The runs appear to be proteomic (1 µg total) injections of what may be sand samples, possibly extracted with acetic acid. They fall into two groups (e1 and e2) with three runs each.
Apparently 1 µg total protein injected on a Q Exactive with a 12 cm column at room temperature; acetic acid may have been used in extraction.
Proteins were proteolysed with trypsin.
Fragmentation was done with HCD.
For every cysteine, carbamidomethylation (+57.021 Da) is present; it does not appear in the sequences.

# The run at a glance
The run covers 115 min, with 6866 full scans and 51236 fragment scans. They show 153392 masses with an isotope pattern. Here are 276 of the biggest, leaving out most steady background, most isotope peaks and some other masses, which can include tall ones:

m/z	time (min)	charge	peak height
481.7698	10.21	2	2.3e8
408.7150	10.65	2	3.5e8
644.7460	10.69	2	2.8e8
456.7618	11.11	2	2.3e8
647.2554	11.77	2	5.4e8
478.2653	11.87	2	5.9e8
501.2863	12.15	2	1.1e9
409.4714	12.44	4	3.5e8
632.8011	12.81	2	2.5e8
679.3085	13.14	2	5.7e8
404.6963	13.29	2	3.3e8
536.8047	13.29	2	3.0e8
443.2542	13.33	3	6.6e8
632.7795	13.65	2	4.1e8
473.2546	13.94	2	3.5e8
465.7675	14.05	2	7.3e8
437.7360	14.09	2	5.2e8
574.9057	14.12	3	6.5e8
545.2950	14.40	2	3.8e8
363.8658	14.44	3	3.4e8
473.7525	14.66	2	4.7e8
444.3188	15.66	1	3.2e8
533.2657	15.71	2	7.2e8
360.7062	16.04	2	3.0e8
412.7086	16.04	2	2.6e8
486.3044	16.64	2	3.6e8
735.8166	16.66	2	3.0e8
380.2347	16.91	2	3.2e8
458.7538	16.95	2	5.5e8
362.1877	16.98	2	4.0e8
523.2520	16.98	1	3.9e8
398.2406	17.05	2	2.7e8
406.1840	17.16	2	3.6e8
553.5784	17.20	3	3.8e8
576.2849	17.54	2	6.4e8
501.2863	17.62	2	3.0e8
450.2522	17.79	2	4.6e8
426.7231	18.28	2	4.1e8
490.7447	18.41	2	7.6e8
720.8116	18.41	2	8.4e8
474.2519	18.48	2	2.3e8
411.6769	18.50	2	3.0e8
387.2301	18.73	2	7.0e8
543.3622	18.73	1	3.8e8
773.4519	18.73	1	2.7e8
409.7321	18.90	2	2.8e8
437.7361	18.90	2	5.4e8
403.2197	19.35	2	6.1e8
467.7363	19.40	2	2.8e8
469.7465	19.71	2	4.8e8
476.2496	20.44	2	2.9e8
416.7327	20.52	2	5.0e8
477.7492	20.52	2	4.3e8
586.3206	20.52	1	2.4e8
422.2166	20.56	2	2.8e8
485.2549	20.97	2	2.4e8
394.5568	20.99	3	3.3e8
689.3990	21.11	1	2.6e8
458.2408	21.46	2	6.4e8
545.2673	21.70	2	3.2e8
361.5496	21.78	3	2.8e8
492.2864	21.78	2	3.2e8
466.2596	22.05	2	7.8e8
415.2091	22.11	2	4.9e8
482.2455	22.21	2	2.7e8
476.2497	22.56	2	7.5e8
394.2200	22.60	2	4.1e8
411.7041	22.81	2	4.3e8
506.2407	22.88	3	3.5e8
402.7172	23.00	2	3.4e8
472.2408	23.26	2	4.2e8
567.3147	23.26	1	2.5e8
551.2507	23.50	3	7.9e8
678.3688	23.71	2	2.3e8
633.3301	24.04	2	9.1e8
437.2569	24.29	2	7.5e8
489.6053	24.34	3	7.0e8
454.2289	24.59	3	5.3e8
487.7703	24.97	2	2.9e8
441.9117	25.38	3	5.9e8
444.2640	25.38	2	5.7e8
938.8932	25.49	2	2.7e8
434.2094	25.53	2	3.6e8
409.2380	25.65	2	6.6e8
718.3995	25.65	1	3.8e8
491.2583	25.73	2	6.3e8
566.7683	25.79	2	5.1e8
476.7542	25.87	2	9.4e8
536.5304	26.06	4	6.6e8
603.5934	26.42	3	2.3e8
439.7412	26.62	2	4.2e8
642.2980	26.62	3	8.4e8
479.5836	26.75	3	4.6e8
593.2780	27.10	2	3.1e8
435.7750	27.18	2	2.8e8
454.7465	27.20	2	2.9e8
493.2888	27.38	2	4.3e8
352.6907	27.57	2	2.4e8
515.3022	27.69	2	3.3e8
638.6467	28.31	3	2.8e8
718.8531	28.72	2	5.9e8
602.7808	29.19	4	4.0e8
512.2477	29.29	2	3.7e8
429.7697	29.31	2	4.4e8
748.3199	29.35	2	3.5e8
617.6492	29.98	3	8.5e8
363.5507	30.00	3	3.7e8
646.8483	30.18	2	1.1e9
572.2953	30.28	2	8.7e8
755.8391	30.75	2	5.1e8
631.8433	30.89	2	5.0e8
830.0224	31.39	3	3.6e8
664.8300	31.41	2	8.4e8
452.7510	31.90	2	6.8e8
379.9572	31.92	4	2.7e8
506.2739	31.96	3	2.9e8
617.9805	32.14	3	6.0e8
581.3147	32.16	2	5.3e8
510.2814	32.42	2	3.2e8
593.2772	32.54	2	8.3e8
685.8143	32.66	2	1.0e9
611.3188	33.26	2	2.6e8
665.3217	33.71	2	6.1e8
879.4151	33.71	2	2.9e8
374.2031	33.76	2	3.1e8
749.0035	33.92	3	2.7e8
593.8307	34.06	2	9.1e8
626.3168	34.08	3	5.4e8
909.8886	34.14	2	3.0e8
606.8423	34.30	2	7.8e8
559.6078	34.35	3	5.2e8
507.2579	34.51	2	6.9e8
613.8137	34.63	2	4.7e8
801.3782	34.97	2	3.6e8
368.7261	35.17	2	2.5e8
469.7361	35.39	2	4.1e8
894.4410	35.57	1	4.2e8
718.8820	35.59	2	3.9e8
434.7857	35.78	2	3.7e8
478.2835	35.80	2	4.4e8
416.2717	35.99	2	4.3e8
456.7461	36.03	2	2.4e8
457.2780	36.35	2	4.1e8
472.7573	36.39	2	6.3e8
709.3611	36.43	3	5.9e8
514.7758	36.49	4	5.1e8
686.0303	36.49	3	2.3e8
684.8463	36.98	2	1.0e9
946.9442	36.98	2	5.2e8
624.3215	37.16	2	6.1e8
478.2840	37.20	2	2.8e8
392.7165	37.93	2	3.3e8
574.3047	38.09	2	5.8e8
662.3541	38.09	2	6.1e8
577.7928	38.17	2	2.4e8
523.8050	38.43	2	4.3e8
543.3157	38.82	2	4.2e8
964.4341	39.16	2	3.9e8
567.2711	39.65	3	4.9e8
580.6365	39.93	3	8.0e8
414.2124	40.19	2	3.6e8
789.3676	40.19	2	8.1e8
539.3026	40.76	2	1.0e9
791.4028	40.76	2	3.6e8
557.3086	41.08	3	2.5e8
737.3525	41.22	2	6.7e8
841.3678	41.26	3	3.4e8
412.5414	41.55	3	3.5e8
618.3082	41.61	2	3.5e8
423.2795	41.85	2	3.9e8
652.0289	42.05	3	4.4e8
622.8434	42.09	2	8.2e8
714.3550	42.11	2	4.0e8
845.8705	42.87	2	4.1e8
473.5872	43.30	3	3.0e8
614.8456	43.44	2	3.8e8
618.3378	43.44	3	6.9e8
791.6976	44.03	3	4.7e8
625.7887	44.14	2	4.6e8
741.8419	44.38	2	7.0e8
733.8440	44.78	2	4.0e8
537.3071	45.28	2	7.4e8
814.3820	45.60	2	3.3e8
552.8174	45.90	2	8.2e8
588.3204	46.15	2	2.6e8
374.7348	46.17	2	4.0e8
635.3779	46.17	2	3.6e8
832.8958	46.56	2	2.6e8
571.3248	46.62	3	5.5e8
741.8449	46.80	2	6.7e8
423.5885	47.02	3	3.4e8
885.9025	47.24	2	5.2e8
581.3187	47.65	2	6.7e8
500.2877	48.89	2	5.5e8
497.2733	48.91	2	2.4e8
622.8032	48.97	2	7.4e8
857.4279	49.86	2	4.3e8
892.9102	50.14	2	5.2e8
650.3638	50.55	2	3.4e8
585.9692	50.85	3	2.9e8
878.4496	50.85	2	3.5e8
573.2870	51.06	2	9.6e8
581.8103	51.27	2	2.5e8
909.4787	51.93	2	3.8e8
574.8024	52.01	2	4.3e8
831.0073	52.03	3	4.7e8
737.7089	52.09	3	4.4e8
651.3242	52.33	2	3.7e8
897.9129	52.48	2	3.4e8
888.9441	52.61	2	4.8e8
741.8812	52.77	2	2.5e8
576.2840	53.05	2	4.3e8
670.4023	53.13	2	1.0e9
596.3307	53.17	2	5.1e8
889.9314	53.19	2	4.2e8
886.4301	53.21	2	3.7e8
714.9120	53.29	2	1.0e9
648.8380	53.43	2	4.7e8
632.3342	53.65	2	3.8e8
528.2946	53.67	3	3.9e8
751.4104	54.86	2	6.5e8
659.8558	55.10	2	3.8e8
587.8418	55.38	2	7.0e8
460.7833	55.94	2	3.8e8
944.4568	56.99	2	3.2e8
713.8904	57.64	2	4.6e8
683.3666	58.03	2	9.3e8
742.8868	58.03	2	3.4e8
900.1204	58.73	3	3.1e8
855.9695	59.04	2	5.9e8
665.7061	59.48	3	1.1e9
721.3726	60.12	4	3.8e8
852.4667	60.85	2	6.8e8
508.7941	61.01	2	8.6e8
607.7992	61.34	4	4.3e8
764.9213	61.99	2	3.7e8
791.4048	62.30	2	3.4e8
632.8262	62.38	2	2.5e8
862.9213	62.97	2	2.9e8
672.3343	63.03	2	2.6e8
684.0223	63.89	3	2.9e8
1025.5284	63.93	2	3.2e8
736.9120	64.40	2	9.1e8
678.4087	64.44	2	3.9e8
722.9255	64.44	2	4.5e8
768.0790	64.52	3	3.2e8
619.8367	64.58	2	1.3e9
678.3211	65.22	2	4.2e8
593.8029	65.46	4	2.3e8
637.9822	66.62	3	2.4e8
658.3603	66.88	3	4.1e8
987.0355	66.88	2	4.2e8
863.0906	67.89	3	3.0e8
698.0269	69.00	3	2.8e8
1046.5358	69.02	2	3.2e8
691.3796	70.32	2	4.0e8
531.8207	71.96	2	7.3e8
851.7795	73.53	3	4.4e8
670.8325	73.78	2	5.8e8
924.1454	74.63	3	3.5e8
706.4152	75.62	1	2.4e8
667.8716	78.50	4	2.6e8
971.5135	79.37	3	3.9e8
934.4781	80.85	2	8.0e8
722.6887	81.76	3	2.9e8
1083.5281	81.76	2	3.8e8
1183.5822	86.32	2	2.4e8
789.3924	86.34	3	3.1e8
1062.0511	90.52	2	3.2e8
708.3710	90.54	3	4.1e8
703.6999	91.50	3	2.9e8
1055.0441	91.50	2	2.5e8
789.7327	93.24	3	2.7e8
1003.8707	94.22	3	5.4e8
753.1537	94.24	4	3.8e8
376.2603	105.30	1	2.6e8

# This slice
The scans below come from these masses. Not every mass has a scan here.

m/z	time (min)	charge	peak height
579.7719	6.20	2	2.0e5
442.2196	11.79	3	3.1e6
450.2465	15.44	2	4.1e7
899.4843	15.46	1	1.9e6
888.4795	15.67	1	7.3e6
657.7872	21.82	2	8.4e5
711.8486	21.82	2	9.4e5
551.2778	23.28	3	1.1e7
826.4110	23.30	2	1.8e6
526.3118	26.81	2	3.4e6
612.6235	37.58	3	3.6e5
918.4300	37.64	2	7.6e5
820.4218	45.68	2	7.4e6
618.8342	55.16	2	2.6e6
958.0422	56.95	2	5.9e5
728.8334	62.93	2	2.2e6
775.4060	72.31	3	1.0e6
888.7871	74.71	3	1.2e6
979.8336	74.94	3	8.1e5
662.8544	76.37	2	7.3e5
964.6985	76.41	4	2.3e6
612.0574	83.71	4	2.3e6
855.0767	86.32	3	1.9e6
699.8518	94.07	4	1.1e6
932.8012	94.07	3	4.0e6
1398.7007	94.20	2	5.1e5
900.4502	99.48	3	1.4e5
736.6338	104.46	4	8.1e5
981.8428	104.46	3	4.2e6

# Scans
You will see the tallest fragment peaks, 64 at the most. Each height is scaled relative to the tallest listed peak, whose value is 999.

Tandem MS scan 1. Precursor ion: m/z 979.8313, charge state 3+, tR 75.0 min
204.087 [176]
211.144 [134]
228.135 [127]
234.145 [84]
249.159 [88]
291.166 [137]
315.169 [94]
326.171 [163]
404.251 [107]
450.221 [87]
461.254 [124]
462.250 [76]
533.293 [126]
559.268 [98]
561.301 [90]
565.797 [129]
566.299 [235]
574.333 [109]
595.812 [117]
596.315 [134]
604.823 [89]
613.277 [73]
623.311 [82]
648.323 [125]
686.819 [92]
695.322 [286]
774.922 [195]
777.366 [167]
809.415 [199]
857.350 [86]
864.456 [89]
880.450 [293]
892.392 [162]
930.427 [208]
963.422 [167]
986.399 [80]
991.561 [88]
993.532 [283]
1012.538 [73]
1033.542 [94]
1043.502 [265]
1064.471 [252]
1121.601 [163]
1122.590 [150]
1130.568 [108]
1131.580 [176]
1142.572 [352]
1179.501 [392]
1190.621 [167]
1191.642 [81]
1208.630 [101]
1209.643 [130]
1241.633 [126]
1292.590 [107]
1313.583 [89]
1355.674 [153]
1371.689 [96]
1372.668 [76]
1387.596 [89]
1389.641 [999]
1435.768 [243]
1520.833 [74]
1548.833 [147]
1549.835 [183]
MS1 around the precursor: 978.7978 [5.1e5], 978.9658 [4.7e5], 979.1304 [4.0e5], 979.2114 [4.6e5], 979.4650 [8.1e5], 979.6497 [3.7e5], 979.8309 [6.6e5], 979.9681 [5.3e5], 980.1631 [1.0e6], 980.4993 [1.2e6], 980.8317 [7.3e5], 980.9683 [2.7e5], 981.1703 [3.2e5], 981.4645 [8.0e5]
Assigned peaks:
- y(2), 234.145
- y(3), 291.166
- y(4), 404.251
- y(5), 533.293
- y(6), 648.323
- y(7), 777.366
- y(8), 892.392
- y(9), 963.422
- y(10), 1064.471
- y(11), 1179.501
- y(12), 1292.590
- y(13), 1389.641
- y(13)^2, 695.322
- b(6), 559.268
- b(8), 809.415
- b(9), 880.450
- b(10), 993.532
- b(11), 1121.601
- b(11)^2, 561.301
- b(12), 1208.630
- b(12)^2, 604.823
- b(14), 1435.768
- b(15), 1548.833
- b(15)^2, 774.922
- y(13)-NH3^2, 686.819
- b(12)-H2O, 1190.621
- b(12)-H2O^2, 595.812
- b(12)-NH3^2, 596.315
- a(15), 1520.833
- int. LP, 211.144
- int. LN, 228.135
- int. PLD, 326.171
- b(12)+i, 1209.643
- b(15)+i, 1549.835
Assignment: SGISDVHLALQSLNLPLDTADEDEIGSK
Est. probability: 0.99

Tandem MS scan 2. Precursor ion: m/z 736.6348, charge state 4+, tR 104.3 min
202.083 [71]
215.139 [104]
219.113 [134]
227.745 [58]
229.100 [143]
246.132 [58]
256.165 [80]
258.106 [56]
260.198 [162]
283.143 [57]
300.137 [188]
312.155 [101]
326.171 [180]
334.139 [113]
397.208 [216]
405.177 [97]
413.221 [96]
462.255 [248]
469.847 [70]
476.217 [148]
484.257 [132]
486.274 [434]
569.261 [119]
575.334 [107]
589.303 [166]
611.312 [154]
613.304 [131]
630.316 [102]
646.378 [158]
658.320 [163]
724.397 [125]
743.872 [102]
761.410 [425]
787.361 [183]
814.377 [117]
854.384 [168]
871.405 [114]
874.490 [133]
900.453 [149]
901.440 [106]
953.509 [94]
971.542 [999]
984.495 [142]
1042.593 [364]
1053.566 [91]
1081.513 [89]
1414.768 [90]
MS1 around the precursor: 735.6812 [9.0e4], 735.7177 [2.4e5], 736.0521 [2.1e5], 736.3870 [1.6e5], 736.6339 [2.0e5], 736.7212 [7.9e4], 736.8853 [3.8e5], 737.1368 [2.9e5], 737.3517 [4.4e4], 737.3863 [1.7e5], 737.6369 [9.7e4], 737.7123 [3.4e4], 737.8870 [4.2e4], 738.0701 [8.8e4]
Assigned peaks:
- y(2), 260.198
- y(4), 462.255
- y(5), 575.334
- y(6), 646.378
- y(7), 761.410
- y(8), 874.490
- y(9), 971.542
- y(9)^2, 486.274
- y(10), 1042.593
- b(2), 219.113
- b(4), 405.177
- b(5), 476.217
- b(6), 589.303
- b(8)-H2O, 787.361
- b(9)-H2O, 900.453
- int. NS, 202.083
- int. PM, 229.100
- int. ALA, 256.165
- int. PMA, 300.137
- int. PID, 326.171
- int. FAD, 334.139
- int. APID, 397.208
- int. IPMA, 413.221
- int. PMALA, 484.257
- int. PMALAE, 613.304
Assignment: AFADALESIPMALAENSGLAPIDALSDLK
Est. probability: 0.90

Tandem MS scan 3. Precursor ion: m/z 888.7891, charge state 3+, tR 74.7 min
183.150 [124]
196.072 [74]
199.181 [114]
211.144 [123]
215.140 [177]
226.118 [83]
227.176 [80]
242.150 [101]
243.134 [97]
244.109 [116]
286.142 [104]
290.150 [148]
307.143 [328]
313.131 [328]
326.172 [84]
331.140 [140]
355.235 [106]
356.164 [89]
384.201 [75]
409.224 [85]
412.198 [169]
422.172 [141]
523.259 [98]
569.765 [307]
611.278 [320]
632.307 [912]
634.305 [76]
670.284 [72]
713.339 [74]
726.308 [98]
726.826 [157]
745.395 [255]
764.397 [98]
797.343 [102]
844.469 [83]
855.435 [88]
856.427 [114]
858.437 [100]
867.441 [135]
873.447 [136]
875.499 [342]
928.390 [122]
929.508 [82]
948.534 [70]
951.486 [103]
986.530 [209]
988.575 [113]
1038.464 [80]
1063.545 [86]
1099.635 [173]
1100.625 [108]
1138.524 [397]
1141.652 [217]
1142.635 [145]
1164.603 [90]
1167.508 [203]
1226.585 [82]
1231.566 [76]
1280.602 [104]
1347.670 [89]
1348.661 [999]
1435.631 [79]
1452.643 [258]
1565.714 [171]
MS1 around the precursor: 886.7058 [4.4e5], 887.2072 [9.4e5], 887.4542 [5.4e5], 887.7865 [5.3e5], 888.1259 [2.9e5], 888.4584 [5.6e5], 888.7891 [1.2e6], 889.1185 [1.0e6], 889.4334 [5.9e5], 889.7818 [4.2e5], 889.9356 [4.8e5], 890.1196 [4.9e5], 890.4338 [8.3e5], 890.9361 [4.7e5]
Assigned peaks:
- y(2), 307.143
- y(3), 422.172
- y(5), 632.307
- y(6), 745.395
- y(7), 873.447
- y(8), 986.530
- y(9), 1099.635
- y(20)^3, 764.397
- b(2), 243.134
- b(9), 1038.464
- b(10), 1167.508
- b(11), 1280.602
- b(13), 1452.643
- b(13)^2, 726.826
- b(14), 1565.714
- y(7)-H2O, 855.435
- y(7)-NH3, 856.427
- b(3)-H2O, 356.164
- b(13)-NH3, 1435.631
- b(17)-H2O^2, 951.486
- a(2), 215.140
- int. IDG, 286.142
- int. PLD, 326.172
- int. IIQ, 355.235
Assignment: EIMALNHDNEIDGIIIQLPLDCK
Est. probability: 0.99

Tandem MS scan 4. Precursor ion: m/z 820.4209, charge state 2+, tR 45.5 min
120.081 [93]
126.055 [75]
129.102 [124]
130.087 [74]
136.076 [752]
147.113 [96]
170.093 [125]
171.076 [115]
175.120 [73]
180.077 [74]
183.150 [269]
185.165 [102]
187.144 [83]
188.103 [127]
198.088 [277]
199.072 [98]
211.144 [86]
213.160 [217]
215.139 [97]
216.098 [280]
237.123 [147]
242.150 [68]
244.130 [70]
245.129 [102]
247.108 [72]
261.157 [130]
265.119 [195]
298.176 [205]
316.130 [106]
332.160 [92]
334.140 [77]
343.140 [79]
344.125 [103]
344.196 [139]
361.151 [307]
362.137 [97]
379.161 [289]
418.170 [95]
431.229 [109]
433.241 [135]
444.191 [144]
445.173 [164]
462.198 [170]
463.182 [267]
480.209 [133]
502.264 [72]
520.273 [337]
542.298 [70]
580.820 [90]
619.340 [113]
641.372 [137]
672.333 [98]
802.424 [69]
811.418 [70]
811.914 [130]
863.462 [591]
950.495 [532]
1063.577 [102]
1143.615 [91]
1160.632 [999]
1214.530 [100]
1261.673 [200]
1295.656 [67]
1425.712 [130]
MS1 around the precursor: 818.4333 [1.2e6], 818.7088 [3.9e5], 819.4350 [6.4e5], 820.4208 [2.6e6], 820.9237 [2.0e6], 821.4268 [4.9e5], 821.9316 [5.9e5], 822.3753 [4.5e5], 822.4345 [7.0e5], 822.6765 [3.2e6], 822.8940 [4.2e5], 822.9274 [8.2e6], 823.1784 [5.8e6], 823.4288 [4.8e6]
Assigned peaks:
- y(1), 147.113
- y(2), 261.157
- y(4), 433.241
- y(5), 520.273
- y(6), 619.340
- y(8), 863.462
- y(9), 950.495
- y(10), 1063.577
- y(11), 1160.632
- y(11)^2, 580.820
- y(12), 1261.673
- b(2), 216.098
- b(3), 379.161
- b(4), 480.209
- y(1)-H2O, 129.102
- y(1)-NH3, 130.087
- y(2)-NH3, 244.130
- y(5)-H2O, 502.264
- y(11)-NH3, 1143.615
- b(2)-H2O, 198.088
- b(2)-NH3, 199.072
- b(3)-H2O, 361.151
- b(3)-NH3, 362.137
- b(4)-H2O, 462.198
- b(4)-NH3, 463.182
- b(6)-H2O, 672.333
- a(2), 188.103
- prec-H2O^2, 811.418
- prec-NH3^2, 811.914
- int. PI-CO, 183.150
- int. PI, 211.144
- int. YT-CO, 237.123
- int. PF, 245.129
- int. YT-H2O, 247.108
- int. YT, 265.119
- int. PIS, 298.176
- int. SPF, 332.160
- int. PFV, 344.196
- int. SPFV, 431.229
- int. PISPF, 542.298
- F immonium, 120.081
- Y immonium, 136.076
Assignment: QSYTPISPFVSTANK
Est. probability: 0.99

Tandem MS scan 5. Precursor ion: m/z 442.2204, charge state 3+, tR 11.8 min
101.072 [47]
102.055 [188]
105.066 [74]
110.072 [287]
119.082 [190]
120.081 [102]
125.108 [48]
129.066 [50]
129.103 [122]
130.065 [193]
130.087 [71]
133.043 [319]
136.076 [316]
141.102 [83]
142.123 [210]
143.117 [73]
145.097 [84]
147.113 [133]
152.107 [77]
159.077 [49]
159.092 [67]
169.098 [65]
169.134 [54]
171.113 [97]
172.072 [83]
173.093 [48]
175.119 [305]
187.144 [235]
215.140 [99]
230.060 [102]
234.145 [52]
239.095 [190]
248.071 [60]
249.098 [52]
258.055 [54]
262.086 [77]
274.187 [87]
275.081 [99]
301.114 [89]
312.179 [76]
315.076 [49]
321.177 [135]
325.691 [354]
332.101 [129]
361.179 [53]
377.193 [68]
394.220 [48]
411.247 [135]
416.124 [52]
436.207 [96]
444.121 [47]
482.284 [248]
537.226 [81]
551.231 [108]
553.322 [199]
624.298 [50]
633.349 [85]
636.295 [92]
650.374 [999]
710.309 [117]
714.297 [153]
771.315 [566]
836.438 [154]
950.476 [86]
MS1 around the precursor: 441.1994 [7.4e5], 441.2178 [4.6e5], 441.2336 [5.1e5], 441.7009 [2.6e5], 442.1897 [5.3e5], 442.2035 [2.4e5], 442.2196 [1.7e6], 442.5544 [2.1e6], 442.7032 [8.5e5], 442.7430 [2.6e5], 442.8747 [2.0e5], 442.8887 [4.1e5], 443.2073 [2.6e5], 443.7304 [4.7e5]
Assigned peaks:
- y(1), 175.119
- y(2), 274.187
- y(3), 411.247
- y(4), 482.284
- y(5), 553.322
- y(6), 650.374
- y(6)^2, 325.691
- y(8), 836.438
- y(9), 950.476
- b(2), 215.140
- y(3)-NH3, 394.220
- y(6)-NH3, 633.349
- a(2), 187.144
- int. NGE, 301.114
- int. CNG, 332.101
- int. PAAH, 377.193
- E immonium, 102.055
- H immonium, 110.072
- C(cam) immonium, 133.043
Assignment: LTCNGEPAAHVR
Est. probability: 0.99

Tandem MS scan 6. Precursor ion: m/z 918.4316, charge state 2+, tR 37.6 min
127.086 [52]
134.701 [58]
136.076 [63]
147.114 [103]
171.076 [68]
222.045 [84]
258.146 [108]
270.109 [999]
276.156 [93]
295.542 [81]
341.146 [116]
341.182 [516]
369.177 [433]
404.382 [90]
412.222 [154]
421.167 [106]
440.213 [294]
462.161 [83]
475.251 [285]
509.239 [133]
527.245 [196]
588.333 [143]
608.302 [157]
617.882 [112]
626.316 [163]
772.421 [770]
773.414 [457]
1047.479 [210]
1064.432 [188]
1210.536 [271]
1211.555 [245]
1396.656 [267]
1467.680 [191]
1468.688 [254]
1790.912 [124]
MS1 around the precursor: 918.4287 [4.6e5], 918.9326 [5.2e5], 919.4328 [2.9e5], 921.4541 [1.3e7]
Assigned peaks:
- y(1), 147.114
- y(2), 276.156
- y(4), 475.251
- y(5), 588.333
- y(7), 772.421
- y(9), 1047.479
- y(10), 1210.536
- y(12), 1396.656
- y(13), 1467.680
- b(3), 270.109
- b(4), 369.177
- b(5), 440.213
- b(6), 527.245
- b(7), 626.316
- b(10), 1064.432
- y(2)-H2O, 258.146
- b(6)-H2O, 509.239
- b(7)-H2O, 608.302
- a(2), 127.086
- a(4), 341.182
- a(5), 412.222
- Y immonium, 136.076
- y(13)+i, 1468.688
Assignment: PGDVASVYCDPSLAQEK
Est. probability: 0.99

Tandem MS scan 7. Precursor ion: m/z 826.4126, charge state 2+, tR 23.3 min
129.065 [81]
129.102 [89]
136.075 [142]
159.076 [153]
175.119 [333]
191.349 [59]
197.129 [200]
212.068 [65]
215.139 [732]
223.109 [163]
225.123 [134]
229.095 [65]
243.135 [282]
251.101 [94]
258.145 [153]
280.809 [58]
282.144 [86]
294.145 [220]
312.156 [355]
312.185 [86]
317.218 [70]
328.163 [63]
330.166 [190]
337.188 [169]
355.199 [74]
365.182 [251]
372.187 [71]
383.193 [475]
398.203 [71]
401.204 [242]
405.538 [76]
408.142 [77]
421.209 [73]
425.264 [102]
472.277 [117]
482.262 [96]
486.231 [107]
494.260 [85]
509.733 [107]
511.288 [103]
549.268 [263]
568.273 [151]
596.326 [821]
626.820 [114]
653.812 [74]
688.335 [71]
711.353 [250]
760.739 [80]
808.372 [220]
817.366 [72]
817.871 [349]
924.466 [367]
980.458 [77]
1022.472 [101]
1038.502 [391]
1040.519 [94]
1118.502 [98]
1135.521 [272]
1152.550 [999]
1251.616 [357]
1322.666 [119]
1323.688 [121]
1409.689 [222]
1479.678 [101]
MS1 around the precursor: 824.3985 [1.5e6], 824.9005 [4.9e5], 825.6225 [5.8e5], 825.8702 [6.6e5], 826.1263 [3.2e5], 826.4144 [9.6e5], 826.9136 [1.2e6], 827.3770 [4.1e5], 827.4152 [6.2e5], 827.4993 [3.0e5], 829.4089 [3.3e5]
Assigned peaks:
- y(1), 175.119
- y(3), 425.264
- y(5), 596.326
- y(6), 711.353
- y(8), 924.466
- y(9), 1038.502
- y(10), 1152.550
- y(11), 1251.616
- y(12), 1322.666
- y(13), 1409.689
- b(2), 243.135
- b(3), 330.166
- b(4), 401.204
- y(7)-NH3, 808.372
- y(10)-NH3, 1135.521
- b(2)-H2O, 225.123
- b(3)-H2O, 312.156
- b(4)-H2O, 383.193
- b(5)-H2O, 482.262
- a(2), 215.139
- int. SA, 159.076
- int. NN, 229.095
- int. SAV, 258.145
- int. VNN, 328.163
- int. SAVN, 372.187
Assignment: EISAVNNVNDGNLHR
Est. probability: 0.99

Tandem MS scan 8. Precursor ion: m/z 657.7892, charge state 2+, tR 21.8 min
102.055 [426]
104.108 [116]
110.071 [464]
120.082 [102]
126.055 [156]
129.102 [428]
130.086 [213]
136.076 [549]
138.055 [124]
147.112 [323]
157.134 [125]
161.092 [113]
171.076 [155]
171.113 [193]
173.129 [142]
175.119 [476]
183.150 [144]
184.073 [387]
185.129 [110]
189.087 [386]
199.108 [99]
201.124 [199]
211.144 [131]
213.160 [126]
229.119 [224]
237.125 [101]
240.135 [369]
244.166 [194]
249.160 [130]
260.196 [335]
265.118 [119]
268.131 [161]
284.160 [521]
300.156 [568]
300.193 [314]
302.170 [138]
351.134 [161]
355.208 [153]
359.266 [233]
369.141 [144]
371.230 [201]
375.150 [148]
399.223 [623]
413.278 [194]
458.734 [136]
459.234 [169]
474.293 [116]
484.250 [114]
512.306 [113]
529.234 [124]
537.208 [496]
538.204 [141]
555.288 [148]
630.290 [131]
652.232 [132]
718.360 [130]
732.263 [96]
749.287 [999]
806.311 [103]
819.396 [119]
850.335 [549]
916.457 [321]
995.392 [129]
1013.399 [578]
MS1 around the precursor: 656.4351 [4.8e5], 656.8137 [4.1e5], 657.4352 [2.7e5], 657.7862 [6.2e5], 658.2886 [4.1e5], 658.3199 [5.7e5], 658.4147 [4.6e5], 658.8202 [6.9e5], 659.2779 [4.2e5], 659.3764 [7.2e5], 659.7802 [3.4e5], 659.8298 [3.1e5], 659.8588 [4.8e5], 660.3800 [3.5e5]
Assigned peaks:
- y(1), 175.119
- y(4), 537.208
- y(5), 652.232
- y(6), 749.287
- y(6)^2, 375.150
- y(7), 850.335
- y(8), 1013.399
- b(2), 189.087
- b(3), 302.170
- y(6)-NH3, 732.263
- y(8)-H2O, 995.392
- b(2)-H2O, 171.076
- b(3)-H2O, 284.160
- a(2), 161.092
- Y immonium, 136.076
Assignment: TSIYTPDSCDR
Est. probability: 0.99

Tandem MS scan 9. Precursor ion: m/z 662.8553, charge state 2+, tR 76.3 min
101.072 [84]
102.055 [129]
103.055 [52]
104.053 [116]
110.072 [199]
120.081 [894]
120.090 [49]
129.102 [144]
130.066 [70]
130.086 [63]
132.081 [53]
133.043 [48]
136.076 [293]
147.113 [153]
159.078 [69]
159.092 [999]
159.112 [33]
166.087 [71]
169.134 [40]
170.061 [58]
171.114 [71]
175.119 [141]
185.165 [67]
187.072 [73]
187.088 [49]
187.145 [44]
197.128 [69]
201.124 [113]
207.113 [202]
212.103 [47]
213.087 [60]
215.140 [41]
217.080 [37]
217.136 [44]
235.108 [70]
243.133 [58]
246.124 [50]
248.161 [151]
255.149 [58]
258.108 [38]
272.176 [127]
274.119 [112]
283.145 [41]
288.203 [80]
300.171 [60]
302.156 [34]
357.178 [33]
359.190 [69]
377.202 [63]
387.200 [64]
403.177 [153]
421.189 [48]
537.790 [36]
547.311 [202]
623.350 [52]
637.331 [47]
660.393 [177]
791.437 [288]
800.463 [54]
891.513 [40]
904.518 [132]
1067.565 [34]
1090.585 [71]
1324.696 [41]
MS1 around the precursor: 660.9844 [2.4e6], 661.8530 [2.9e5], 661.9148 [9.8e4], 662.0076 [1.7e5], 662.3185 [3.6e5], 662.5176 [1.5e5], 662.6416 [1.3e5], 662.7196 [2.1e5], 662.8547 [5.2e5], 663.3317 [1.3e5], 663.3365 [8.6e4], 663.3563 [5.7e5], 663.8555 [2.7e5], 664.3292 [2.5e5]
Assigned peaks:
- y(1), 147.113
- y(2), 248.161
- y(3), 377.202
- y(5), 547.311
- y(6), 660.393
- y(7), 791.437
- y(8), 904.518
- y(9), 1090.585
- b(2), 235.108
- b(3), 421.189
- y(1)-H2O, 129.102
- y(1)-NH3, 130.086
- y(3)-H2O, 359.190
- b(3)-H2O, 403.177
- a(2), 207.113
- prec, 1324.696
- int. LG, 171.114
- int. LE-CO, 215.140
- int. LE, 243.133
- int. SW-CO, 246.124
- int. WL-CO, 272.176
- int. SW, 274.119
- int. WL, 300.171
- int. MLG, 302.156
- int. SWL, 387.200
- E immonium, 102.055
- M immonium, 104.053
- F immonium, 120.081
- W immonium, 159.092
Assignment: FSWLMLGLETK
Est. probability: 0.99

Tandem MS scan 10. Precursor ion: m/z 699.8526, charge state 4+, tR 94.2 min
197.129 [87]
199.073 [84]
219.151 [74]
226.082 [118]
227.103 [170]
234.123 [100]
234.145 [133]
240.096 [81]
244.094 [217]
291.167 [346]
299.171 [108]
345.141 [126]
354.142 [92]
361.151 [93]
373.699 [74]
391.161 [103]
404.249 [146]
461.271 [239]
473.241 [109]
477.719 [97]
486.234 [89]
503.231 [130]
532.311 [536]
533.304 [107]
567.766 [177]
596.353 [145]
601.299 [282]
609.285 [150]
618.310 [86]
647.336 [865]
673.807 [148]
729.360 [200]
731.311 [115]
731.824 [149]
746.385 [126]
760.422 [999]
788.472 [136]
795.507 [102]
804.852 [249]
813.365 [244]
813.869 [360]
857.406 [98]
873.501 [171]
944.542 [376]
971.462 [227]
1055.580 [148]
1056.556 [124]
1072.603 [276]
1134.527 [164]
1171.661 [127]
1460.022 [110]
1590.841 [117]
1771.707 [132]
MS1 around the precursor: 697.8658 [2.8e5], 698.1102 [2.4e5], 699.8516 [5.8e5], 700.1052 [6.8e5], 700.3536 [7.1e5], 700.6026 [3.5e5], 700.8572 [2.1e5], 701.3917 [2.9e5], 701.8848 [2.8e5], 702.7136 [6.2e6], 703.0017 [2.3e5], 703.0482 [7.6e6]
Assigned peaks:
- y(2), 234.145
- y(3), 291.167
- y(4), 404.249
- y(5), 461.271
- y(6), 532.311
- y(7), 647.336
- y(8), 760.422
- y(9), 873.501
- y(10), 944.542
- y(11), 1072.603
- y(12), 1171.661
- b(2), 197.129
- b(4), 473.241
- b(5), 601.299
- b(6), 729.360
- b(7), 857.406
- b(8), 971.462
- b(9), 1134.527
- y(11)-NH3, 1055.580
- int. EN-H2O, 226.082
- int. PE, 227.103
- int. EN, 244.094
- int. VQA, 299.171
- int. TEN, 345.141
- int. ENF, 391.161
Assignment: VPEFQQQNYTENFVQAILDAGLGSK
Est. probability: 0.99

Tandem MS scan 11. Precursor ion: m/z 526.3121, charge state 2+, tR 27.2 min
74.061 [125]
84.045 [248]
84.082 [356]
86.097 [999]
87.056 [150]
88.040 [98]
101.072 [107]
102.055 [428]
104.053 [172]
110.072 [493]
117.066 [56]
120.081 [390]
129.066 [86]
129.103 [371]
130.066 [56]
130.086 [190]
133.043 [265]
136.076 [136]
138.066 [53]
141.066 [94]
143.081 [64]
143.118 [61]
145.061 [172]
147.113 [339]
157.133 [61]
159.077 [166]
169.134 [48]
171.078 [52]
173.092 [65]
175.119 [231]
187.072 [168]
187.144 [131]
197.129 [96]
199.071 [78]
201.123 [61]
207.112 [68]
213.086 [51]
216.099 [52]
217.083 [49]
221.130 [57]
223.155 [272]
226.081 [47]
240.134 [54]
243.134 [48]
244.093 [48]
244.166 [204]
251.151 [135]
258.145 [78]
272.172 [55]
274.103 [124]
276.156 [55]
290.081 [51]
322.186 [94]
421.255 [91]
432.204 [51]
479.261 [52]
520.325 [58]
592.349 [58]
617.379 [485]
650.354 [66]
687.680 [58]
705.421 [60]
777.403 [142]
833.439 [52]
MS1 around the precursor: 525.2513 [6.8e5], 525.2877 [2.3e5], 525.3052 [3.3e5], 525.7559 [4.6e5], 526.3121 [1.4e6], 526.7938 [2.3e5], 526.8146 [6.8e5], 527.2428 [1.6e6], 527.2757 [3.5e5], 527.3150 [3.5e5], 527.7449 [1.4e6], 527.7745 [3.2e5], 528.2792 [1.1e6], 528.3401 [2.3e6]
Assigned peaks:
- y(1), 147.113
- y(2), 276.156
- b(2), 251.151
- b(4), 479.261
- b(4)^2, 240.134
- b(5), 592.349
- b(6), 705.421
- y(1)-H2O, 129.103
- y(1)-NH3, 130.086
- y(2)-H2O, 258.145
- a(2), 223.155
- E-H2O immonium, 84.045
- K-NH3 immonium, 84.082
- L/I immonium, 86.097
- E immonium, 102.055
- H immonium, 110.072
Assignment: HIEVILAEK
Est. probability: 0.80

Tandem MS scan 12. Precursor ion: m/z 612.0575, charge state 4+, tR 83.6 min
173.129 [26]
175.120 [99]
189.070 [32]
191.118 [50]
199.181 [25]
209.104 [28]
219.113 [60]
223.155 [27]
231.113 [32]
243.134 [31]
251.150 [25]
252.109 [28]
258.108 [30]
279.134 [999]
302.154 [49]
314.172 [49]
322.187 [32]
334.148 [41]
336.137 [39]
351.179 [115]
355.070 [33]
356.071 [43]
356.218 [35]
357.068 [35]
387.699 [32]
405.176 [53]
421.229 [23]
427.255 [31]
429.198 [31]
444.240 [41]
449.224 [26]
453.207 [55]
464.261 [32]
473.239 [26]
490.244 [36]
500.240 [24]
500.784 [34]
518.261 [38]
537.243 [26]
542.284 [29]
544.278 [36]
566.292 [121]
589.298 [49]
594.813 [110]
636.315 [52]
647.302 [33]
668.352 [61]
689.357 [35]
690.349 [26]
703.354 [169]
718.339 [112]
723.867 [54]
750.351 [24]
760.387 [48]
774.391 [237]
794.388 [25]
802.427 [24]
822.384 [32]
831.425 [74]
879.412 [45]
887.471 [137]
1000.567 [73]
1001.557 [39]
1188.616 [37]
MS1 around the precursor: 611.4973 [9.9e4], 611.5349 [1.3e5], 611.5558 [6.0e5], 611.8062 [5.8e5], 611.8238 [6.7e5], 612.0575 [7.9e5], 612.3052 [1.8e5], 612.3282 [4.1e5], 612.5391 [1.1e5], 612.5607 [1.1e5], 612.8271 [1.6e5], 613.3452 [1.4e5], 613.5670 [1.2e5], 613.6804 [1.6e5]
Assigned peaks:
- y(1), 175.120
- y(3), 453.207
- y(4), 566.292
- y(5), 703.354
- y(6), 774.391
- y(6)^2, 387.699
- y(7), 887.471
- y(7)^2, 444.240
- y(8), 1000.567
- y(8)^2, 500.784
- y(10), 1188.616
- y(10)^2, 594.813
- y(11)^2, 668.352
- b(3), 351.179
- b(4), 464.261
- b(6), 636.315
- b(7), 822.384
- b(8), 879.412
- y(12)-NH3^2, 723.867
- b(3)-NH3, 334.148
- int. GML, 302.154
- int. IAH, 322.187
- int. FGM, 336.137
- int. FGML, 449.224
Assignment: VNHIGDWGTQFGMLIAHLYDR as its M+2 isotope
Est. probability: 0.98

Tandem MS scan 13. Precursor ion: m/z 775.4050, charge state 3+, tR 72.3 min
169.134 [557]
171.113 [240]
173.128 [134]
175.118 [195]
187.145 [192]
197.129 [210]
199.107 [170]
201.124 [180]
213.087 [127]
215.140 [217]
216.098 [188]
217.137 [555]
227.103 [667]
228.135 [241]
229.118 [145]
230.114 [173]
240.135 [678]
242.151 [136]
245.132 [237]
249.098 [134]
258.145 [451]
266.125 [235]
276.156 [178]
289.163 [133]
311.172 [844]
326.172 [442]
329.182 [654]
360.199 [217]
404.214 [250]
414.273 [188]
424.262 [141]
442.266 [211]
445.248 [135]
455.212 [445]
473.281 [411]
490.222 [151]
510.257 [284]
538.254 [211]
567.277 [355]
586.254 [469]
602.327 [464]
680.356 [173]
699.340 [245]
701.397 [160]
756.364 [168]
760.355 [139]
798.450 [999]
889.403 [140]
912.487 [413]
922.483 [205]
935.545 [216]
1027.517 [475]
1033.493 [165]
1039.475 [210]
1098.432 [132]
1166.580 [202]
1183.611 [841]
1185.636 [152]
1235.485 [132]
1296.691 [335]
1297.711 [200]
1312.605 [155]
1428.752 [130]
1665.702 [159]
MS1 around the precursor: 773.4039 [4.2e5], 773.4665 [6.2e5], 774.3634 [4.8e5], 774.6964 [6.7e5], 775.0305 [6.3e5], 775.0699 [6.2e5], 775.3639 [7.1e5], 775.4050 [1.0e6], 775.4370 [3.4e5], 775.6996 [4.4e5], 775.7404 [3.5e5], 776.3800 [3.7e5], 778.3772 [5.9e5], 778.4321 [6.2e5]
Assigned peaks:
- y(1), 175.118
- y(2), 289.163
- y(3), 360.199
- y(4), 473.281
- y(5), 602.327
- y(6), 701.397
- y(7), 798.450
- y(8), 912.487
- y(11), 1183.611
- b(2), 171.113
- b(3), 258.145
- b(4), 329.182
- b(5), 442.266
- b(10), 1027.517
- b(13), 1296.691
- y(11)-NH3, 1166.580
- b(3)-H2O, 240.135
- b(4)-H2O, 311.172
- b(5)-H2O, 424.262
- a(5), 414.273
- int. PV-CO, 169.134
- int. LS-CO, 173.128
- int. PV, 197.129
- int. PE-CO, 199.107
- int. LS, 201.124
- int. MI-CO, 217.137
- int. PE, 227.103
- int. EV, 229.118
- int. MI, 245.132
- int. PEV, 326.172
- int. PEVE, 455.212
- int. PEVEM, 586.254
- int. PEVEMI, 699.340
Assignment: GLSAIPEVEMIGVDNPVELANR as its M+1 isotope
Est. probability: 0.99

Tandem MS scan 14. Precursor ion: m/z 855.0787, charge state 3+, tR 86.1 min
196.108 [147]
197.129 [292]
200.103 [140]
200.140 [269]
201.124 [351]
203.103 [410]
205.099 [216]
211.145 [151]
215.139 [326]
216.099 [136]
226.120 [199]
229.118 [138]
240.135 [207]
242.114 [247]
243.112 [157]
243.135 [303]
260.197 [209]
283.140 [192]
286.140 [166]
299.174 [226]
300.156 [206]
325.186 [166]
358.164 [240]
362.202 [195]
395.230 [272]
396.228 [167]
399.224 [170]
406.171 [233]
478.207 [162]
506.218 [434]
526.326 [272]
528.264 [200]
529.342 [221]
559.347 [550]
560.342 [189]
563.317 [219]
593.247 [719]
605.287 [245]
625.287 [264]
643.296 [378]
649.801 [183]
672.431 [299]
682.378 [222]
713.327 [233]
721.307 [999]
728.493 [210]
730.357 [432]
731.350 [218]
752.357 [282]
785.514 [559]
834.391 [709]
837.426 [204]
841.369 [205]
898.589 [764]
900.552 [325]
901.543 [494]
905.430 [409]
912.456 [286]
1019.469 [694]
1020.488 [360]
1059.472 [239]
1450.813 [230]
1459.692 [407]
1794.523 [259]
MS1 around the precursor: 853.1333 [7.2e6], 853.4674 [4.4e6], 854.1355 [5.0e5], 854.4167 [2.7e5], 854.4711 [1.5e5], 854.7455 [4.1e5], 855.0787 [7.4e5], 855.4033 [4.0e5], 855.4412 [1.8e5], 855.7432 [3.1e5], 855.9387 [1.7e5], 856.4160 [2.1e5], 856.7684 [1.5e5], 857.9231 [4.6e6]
Assigned peaks:
- y(4), 506.218
- y(5), 593.247
- y(6), 721.307
- y(7), 834.391
- y(8), 905.430
- y(9), 1019.469
- b(2), 243.135
- b(3), 358.164
- b(5), 528.264
- b(6), 643.296
- b(6)-H2O, 625.287
- a(2), 215.139
- int. DLG, 286.140
- int. LNA, 299.174
- int. LGDL, 399.224
Assignment: IEDLGDLVEDANFLNALQSGCNR
Est. probability: 0.90

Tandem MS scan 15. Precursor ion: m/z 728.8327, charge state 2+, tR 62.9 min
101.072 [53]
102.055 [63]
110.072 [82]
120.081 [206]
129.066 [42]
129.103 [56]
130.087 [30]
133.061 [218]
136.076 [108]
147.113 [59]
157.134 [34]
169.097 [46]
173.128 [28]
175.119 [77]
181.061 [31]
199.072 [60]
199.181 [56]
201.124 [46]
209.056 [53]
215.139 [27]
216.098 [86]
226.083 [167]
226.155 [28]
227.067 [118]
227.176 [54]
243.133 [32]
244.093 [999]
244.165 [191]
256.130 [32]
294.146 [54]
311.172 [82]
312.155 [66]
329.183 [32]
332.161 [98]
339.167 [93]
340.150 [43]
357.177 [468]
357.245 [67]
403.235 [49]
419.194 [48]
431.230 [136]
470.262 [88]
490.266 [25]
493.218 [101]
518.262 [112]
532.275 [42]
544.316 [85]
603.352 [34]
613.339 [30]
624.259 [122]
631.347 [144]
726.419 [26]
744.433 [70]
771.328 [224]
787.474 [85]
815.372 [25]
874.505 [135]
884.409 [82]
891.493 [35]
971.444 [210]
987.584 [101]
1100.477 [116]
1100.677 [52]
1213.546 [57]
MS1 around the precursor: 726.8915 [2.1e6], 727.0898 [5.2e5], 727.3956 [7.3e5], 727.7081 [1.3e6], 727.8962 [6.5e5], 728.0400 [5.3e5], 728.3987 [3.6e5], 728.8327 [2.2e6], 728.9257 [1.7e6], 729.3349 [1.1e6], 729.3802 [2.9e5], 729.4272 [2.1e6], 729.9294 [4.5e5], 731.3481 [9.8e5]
Assigned peaks:
- y(1), 175.119
- y(4), 493.218
- y(5), 624.259
- y(6), 771.328
- y(7), 884.409
- y(8), 971.444
- y(9), 1100.477
- b(2), 244.093
- b(3), 357.177
- b(2)-H2O, 226.083
- b(2)-NH3, 227.067
- b(3)-H2O, 339.167
- b(3)-NH3, 340.150
- a(1), 102.055
- a(2), 216.098
- a(3), 329.183
- int. SL-CO, 173.128
- int. SL, 201.124
- int. LE-CO, 215.139
- int. LE, 243.133
- F immonium, 120.081
Assignment: ENLESLFMSCAR
Est. probability: 0.99
Apparently also in the isolation window: DQLLLSPAYVIPK (2+), giving y(1) 147.113, y(2) 244.165, b(4) 470.262, y(7) 787.474, y(8) 874.505, y(9) 987.584, y(10) 1100.677

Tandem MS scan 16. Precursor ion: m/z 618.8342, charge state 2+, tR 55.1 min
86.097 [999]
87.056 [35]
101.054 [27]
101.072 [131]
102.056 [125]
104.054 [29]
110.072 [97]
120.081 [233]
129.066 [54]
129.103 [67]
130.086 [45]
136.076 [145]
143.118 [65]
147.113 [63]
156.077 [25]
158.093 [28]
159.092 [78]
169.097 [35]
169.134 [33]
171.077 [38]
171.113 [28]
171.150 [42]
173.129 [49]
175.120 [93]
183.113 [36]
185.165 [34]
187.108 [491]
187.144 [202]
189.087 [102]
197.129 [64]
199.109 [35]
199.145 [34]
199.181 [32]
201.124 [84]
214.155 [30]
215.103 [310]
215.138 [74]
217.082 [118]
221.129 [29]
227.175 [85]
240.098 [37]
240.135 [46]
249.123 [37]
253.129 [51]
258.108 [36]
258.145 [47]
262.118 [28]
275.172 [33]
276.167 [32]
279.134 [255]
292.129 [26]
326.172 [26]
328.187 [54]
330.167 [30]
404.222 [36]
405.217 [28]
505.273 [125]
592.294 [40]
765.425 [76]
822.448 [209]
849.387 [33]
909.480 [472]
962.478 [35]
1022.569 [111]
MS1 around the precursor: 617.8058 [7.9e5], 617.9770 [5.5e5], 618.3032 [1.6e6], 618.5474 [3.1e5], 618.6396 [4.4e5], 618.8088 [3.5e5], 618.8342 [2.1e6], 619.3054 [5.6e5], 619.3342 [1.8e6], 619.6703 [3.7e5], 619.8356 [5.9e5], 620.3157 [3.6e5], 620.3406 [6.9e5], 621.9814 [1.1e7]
Assigned peaks:
- y(1), 175.120
- y(2), 276.167
- y(3), 404.222
- y(4), 505.273
- y(6), 765.425
- y(7), 822.448
- y(8), 909.480
- y(9), 1022.569
- b(2), 215.103
- b(3), 328.187
- y(1)-NH3, 158.093
- a(2), 187.108
- int. IS-CO, 173.129
- int. IS-H2O, 183.113
- int. IT-CO, 187.144
- int. IT-H2O, 197.129
- int. IS, 201.124
- int. IT, 215.138
- int. ISG-H2O, 240.135
- int. ISG, 258.145
- int. SGF, 292.129
- L/I immonium, 86.097
- Q immonium, 101.072
- F immonium, 120.081
Assignment: DVISGFITQTR
Est. probability: 0.99

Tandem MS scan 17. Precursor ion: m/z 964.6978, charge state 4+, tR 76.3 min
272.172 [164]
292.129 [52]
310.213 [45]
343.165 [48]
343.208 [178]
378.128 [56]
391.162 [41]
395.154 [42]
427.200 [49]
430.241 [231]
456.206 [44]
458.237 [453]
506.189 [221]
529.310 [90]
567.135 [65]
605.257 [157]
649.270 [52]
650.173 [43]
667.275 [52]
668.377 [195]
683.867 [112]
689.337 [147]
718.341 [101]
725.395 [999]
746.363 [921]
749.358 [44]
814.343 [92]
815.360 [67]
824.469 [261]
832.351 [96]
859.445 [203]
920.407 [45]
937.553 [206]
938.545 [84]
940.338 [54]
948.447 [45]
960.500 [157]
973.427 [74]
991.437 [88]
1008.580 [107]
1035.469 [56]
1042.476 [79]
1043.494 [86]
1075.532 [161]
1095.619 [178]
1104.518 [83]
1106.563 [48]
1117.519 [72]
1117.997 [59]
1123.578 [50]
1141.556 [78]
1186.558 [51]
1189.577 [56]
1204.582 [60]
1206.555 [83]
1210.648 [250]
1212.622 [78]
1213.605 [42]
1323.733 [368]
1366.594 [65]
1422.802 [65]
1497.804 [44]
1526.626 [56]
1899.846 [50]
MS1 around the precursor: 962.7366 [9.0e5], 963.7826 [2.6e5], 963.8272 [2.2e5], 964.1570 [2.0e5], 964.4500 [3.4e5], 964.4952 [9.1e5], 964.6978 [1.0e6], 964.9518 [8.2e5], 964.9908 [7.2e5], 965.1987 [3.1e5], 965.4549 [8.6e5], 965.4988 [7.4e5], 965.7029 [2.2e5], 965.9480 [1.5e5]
Assigned peaks:
- y(2), 272.172
- y(3), 343.208
- y(4), 430.241
- y(5), 529.310
- y(6), 689.337
- y(7), 746.363
- y(8), 859.445
- y(9), 960.500
- y(10), 1075.532
- y(11), 1206.555
- y(12), 1366.594
- y(13), 1526.626
- y(16), 1899.846
- b(3), 292.129
- b(7), 832.351
- b(9), 1042.476
- b(10), 1141.556
- b(7)-H2O, 814.343
- int. PLV, 310.213
- int. CCMD, 567.135
Assignment: FGSYFTEPLVAGLDDTNKPYICCMDTIGCVSAPR as its M+1 isotope
Est. probability: 0.95

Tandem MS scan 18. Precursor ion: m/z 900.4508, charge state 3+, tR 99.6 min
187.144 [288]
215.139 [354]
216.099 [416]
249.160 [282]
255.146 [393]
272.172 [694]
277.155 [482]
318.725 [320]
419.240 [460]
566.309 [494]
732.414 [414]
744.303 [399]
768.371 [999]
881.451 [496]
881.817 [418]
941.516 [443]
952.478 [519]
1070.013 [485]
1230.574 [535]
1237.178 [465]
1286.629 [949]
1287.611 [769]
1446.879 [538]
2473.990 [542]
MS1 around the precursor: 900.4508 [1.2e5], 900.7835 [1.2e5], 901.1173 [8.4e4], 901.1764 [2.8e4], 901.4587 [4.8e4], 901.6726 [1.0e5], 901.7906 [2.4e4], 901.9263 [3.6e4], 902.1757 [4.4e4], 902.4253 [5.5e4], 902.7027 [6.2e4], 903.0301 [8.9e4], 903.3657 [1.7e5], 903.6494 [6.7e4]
Assigned peaks:
- y(2), 272.172
- y(3), 419.240
- y(4), 566.309
- y(6), 768.371
- y(7), 881.451
- b(2), 277.155
- y(2)-NH3, 255.146
- a(2), 249.160
- int. SQ, 216.099
Assignment: YLLNFGEVSQYVGYNALSDFFPR
Est. probability: 0.90

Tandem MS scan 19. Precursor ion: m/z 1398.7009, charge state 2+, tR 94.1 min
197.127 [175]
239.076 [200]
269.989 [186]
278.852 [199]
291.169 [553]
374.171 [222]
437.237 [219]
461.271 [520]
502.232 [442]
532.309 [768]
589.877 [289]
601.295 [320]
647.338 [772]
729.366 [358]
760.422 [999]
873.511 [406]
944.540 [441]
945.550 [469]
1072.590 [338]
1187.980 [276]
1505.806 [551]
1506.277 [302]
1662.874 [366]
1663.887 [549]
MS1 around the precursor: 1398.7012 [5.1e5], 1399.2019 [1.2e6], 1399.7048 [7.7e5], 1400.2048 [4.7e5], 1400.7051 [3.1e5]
Same neutral mass as scan 10, at another charge and at about the same time. The peaks in common include scan 10's y(3), y(5), y(6), y(7), y(8), y(9), y(10) and y(11).
Assigned peaks:
- y(3), 291.169
- y(5), 461.271
- y(6), 532.309
- y(7), 647.338
- y(8), 760.422
- y(9), 873.511
- y(10), 944.540
- y(11), 1072.590
- y(16), 1662.874
- b(2), 197.127
- b(5), 601.295
- b(6), 729.366
- int. PEF, 374.171
- int. PEFQ, 502.232
- y(10)+i, 945.550
- y(16)+i, 1663.887
Assignment: VPEFQQQNYTENFVQAILDAGLGSK
Est. probability: 0.99

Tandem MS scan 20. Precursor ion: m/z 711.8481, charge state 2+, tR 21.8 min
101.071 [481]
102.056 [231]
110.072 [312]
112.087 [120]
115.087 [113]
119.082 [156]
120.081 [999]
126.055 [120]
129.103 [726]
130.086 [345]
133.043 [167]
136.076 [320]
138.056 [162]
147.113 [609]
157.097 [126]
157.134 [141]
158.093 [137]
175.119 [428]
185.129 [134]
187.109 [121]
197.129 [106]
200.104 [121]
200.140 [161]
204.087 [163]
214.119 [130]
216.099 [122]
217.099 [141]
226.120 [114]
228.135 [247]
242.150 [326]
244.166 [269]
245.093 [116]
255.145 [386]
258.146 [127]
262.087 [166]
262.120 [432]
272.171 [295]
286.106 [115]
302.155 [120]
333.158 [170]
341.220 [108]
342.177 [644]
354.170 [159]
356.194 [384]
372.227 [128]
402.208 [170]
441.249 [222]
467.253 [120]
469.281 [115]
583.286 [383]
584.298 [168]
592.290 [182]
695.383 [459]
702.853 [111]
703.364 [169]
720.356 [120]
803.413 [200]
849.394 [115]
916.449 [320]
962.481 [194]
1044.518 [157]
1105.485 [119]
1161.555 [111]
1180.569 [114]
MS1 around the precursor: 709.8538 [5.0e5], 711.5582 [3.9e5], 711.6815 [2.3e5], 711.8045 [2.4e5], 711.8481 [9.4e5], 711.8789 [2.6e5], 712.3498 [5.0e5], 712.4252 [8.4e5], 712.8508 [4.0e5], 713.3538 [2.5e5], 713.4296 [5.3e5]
Assigned peaks:
- y(1), 147.113
- y(5), 592.290
- y(6), 720.356
- y(7), 849.394
- y(8), 962.481
- y(10), 1161.555
- b(2), 262.120
- b(3), 333.158
- y(1)-H2O, 129.103
- y(1)-NH3, 130.086
- y(2)-NH3, 258.146
- b(2)-NH3, 245.093
- prec-H2O^2, 702.853
- Q immonium, 101.071
- E immonium, 102.056
- F immonium, 120.081
Assignment: FNAQLEQSTEQK
Est. probability: 0.99

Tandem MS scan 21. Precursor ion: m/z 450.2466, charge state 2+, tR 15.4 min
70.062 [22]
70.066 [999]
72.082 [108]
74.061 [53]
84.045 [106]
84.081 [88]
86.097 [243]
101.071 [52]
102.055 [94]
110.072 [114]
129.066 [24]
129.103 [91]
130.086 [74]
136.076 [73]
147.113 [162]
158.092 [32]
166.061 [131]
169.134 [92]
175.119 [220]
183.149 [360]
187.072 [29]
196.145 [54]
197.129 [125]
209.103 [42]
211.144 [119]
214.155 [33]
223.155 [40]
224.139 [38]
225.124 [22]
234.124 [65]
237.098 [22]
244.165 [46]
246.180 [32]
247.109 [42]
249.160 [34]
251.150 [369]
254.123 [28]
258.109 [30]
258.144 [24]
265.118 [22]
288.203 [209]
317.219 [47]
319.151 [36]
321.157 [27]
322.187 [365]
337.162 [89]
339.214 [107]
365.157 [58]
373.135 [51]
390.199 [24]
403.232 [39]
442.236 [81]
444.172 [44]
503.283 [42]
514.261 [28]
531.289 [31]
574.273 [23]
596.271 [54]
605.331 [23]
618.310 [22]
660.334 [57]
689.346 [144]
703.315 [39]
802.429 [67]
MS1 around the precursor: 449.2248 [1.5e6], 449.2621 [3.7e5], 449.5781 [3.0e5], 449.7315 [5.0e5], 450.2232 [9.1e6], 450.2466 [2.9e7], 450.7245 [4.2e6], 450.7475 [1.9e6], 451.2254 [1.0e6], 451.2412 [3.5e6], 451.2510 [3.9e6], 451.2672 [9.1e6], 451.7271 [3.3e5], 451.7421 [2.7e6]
Assigned peaks:
- y(1), 147.113
- y(2), 246.180
- y(3), 317.219
- y(5), 503.283
- y(6), 618.310
- y(7), 689.346
- y(8), 802.429
- b(2), 211.144
- y(1)-H2O, 129.103
- y(1)-NH3, 130.086
- a(2), 183.149
- int. ADA, 258.109
- int. ADAD, 373.135
- P immonium, 70.066
- V immonium, 72.082
- K-NH3 immonium, 84.081
- L/I immonium, 86.097
Assignment: PLADADAVK
Est. probability: 0.95

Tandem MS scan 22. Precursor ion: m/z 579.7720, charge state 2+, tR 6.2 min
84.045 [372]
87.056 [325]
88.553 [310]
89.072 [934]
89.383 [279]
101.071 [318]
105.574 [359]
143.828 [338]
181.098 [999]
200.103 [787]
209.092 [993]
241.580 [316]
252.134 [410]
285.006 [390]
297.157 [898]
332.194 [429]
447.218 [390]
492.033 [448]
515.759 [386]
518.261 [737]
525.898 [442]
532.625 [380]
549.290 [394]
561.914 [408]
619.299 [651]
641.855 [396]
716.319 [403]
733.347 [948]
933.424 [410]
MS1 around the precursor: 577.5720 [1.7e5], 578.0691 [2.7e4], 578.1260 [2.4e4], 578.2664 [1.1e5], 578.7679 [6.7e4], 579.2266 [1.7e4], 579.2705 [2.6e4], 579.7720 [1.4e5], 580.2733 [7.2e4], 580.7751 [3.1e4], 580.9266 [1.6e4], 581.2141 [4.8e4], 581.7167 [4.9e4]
Assigned peaks:
- y(3), 332.194
- y(4), 447.218
- y(5), 518.261
- y(6), 619.299
- y(7), 733.347
- y(7)-NH3, 716.319
- b(2)-H2O, 209.092
- int. PAQ, 297.157
- E-H2O immonium, 84.045
- N immonium, 87.056
- Q immonium, 101.071
Assignment: EPAQNTADNAK
Est. probability: 0.99

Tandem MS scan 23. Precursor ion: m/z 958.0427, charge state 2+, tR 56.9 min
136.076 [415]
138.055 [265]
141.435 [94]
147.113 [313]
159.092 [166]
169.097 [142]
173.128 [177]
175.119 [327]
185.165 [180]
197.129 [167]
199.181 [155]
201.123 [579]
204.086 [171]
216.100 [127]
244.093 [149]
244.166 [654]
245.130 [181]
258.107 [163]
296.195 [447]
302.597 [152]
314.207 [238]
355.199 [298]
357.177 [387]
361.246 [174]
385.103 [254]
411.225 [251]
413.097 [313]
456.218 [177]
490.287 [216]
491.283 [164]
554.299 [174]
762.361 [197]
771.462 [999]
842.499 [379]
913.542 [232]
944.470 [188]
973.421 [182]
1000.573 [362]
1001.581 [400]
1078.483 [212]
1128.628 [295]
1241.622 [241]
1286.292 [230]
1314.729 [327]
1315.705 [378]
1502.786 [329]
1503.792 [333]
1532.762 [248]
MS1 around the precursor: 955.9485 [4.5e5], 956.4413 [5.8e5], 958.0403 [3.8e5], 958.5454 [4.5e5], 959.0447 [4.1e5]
Assigned peaks:
- y(1), 147.113
- y(3), 361.246
- y(4), 490.287
- y(7), 771.462
- y(8), 842.499
- y(9), 913.542
- y(10), 1000.573
- y(11), 1128.628
- y(13), 1314.729
- b(2), 201.123
- b(3), 314.207
- b(3)-H2O, 296.195
- a(2), 173.128
- int. PAIE, 411.225
- y(10)+i, 1001.581
Assignment: LSIVTSSVQSAAPAIETLK
Est. probability: 0.99

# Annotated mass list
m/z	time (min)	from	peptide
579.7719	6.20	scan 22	EPAQNTADNAK
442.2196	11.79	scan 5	LTCNGEPAAHVR
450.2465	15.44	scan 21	PLADADAVK
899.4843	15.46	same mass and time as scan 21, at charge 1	PLADADAVK
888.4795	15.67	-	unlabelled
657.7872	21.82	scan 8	TSIYTPDSCDR
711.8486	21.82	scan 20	FNAQLEQSTEQK
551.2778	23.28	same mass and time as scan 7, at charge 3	EISAVNNVNDGNLHR
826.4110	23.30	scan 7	EISAVNNVNDGNLHR
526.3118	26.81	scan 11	HIEVILAEK (uncertain)
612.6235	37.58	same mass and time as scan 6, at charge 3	PGDVASVYCDPSLAQEK
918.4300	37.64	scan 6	PGDVASVYCDPSLAQEK
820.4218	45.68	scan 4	QSYTPISPFVSTANK
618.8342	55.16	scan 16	DVISGFITQTR
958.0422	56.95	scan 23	LSIVTSSVQSAAPAIETLK
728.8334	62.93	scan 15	ENLESLFMSCAR
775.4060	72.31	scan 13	GLSAIPEVEMIGVDNPVELANR as its M+1 isotope
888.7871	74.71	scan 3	EIMALNHDNEIDGIIIQLPLDCK
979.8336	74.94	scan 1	SGISDVHLALQSLNLPLDTADEDEIGSK
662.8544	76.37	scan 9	FSWLMLGLETK
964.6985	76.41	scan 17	FGSYFTEPLVAGLDDTNKPYICCMDTIGCVSAPR as its M+1 isotope
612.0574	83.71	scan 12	VNHIGDWGTQFGMLIAHLYDR as its M+2 isotope
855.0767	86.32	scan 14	IEDLGDLVEDANFLNALQSGCNR
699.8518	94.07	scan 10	VPEFQQQNYTENFVQAILDAGLGSK
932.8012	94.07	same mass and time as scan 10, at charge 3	VPEFQQQNYTENFVQAILDAGLGSK
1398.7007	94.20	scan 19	VPEFQQQNYTENFVQAILDAGLGSK
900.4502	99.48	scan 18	YLLNFGEVSQYVGYNALSDFFPR
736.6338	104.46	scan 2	AFADALESIPMALAENSGLAPIDALSDLK
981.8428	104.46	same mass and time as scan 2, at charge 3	AFADALESIPMALAENSGLAPIDALSDLK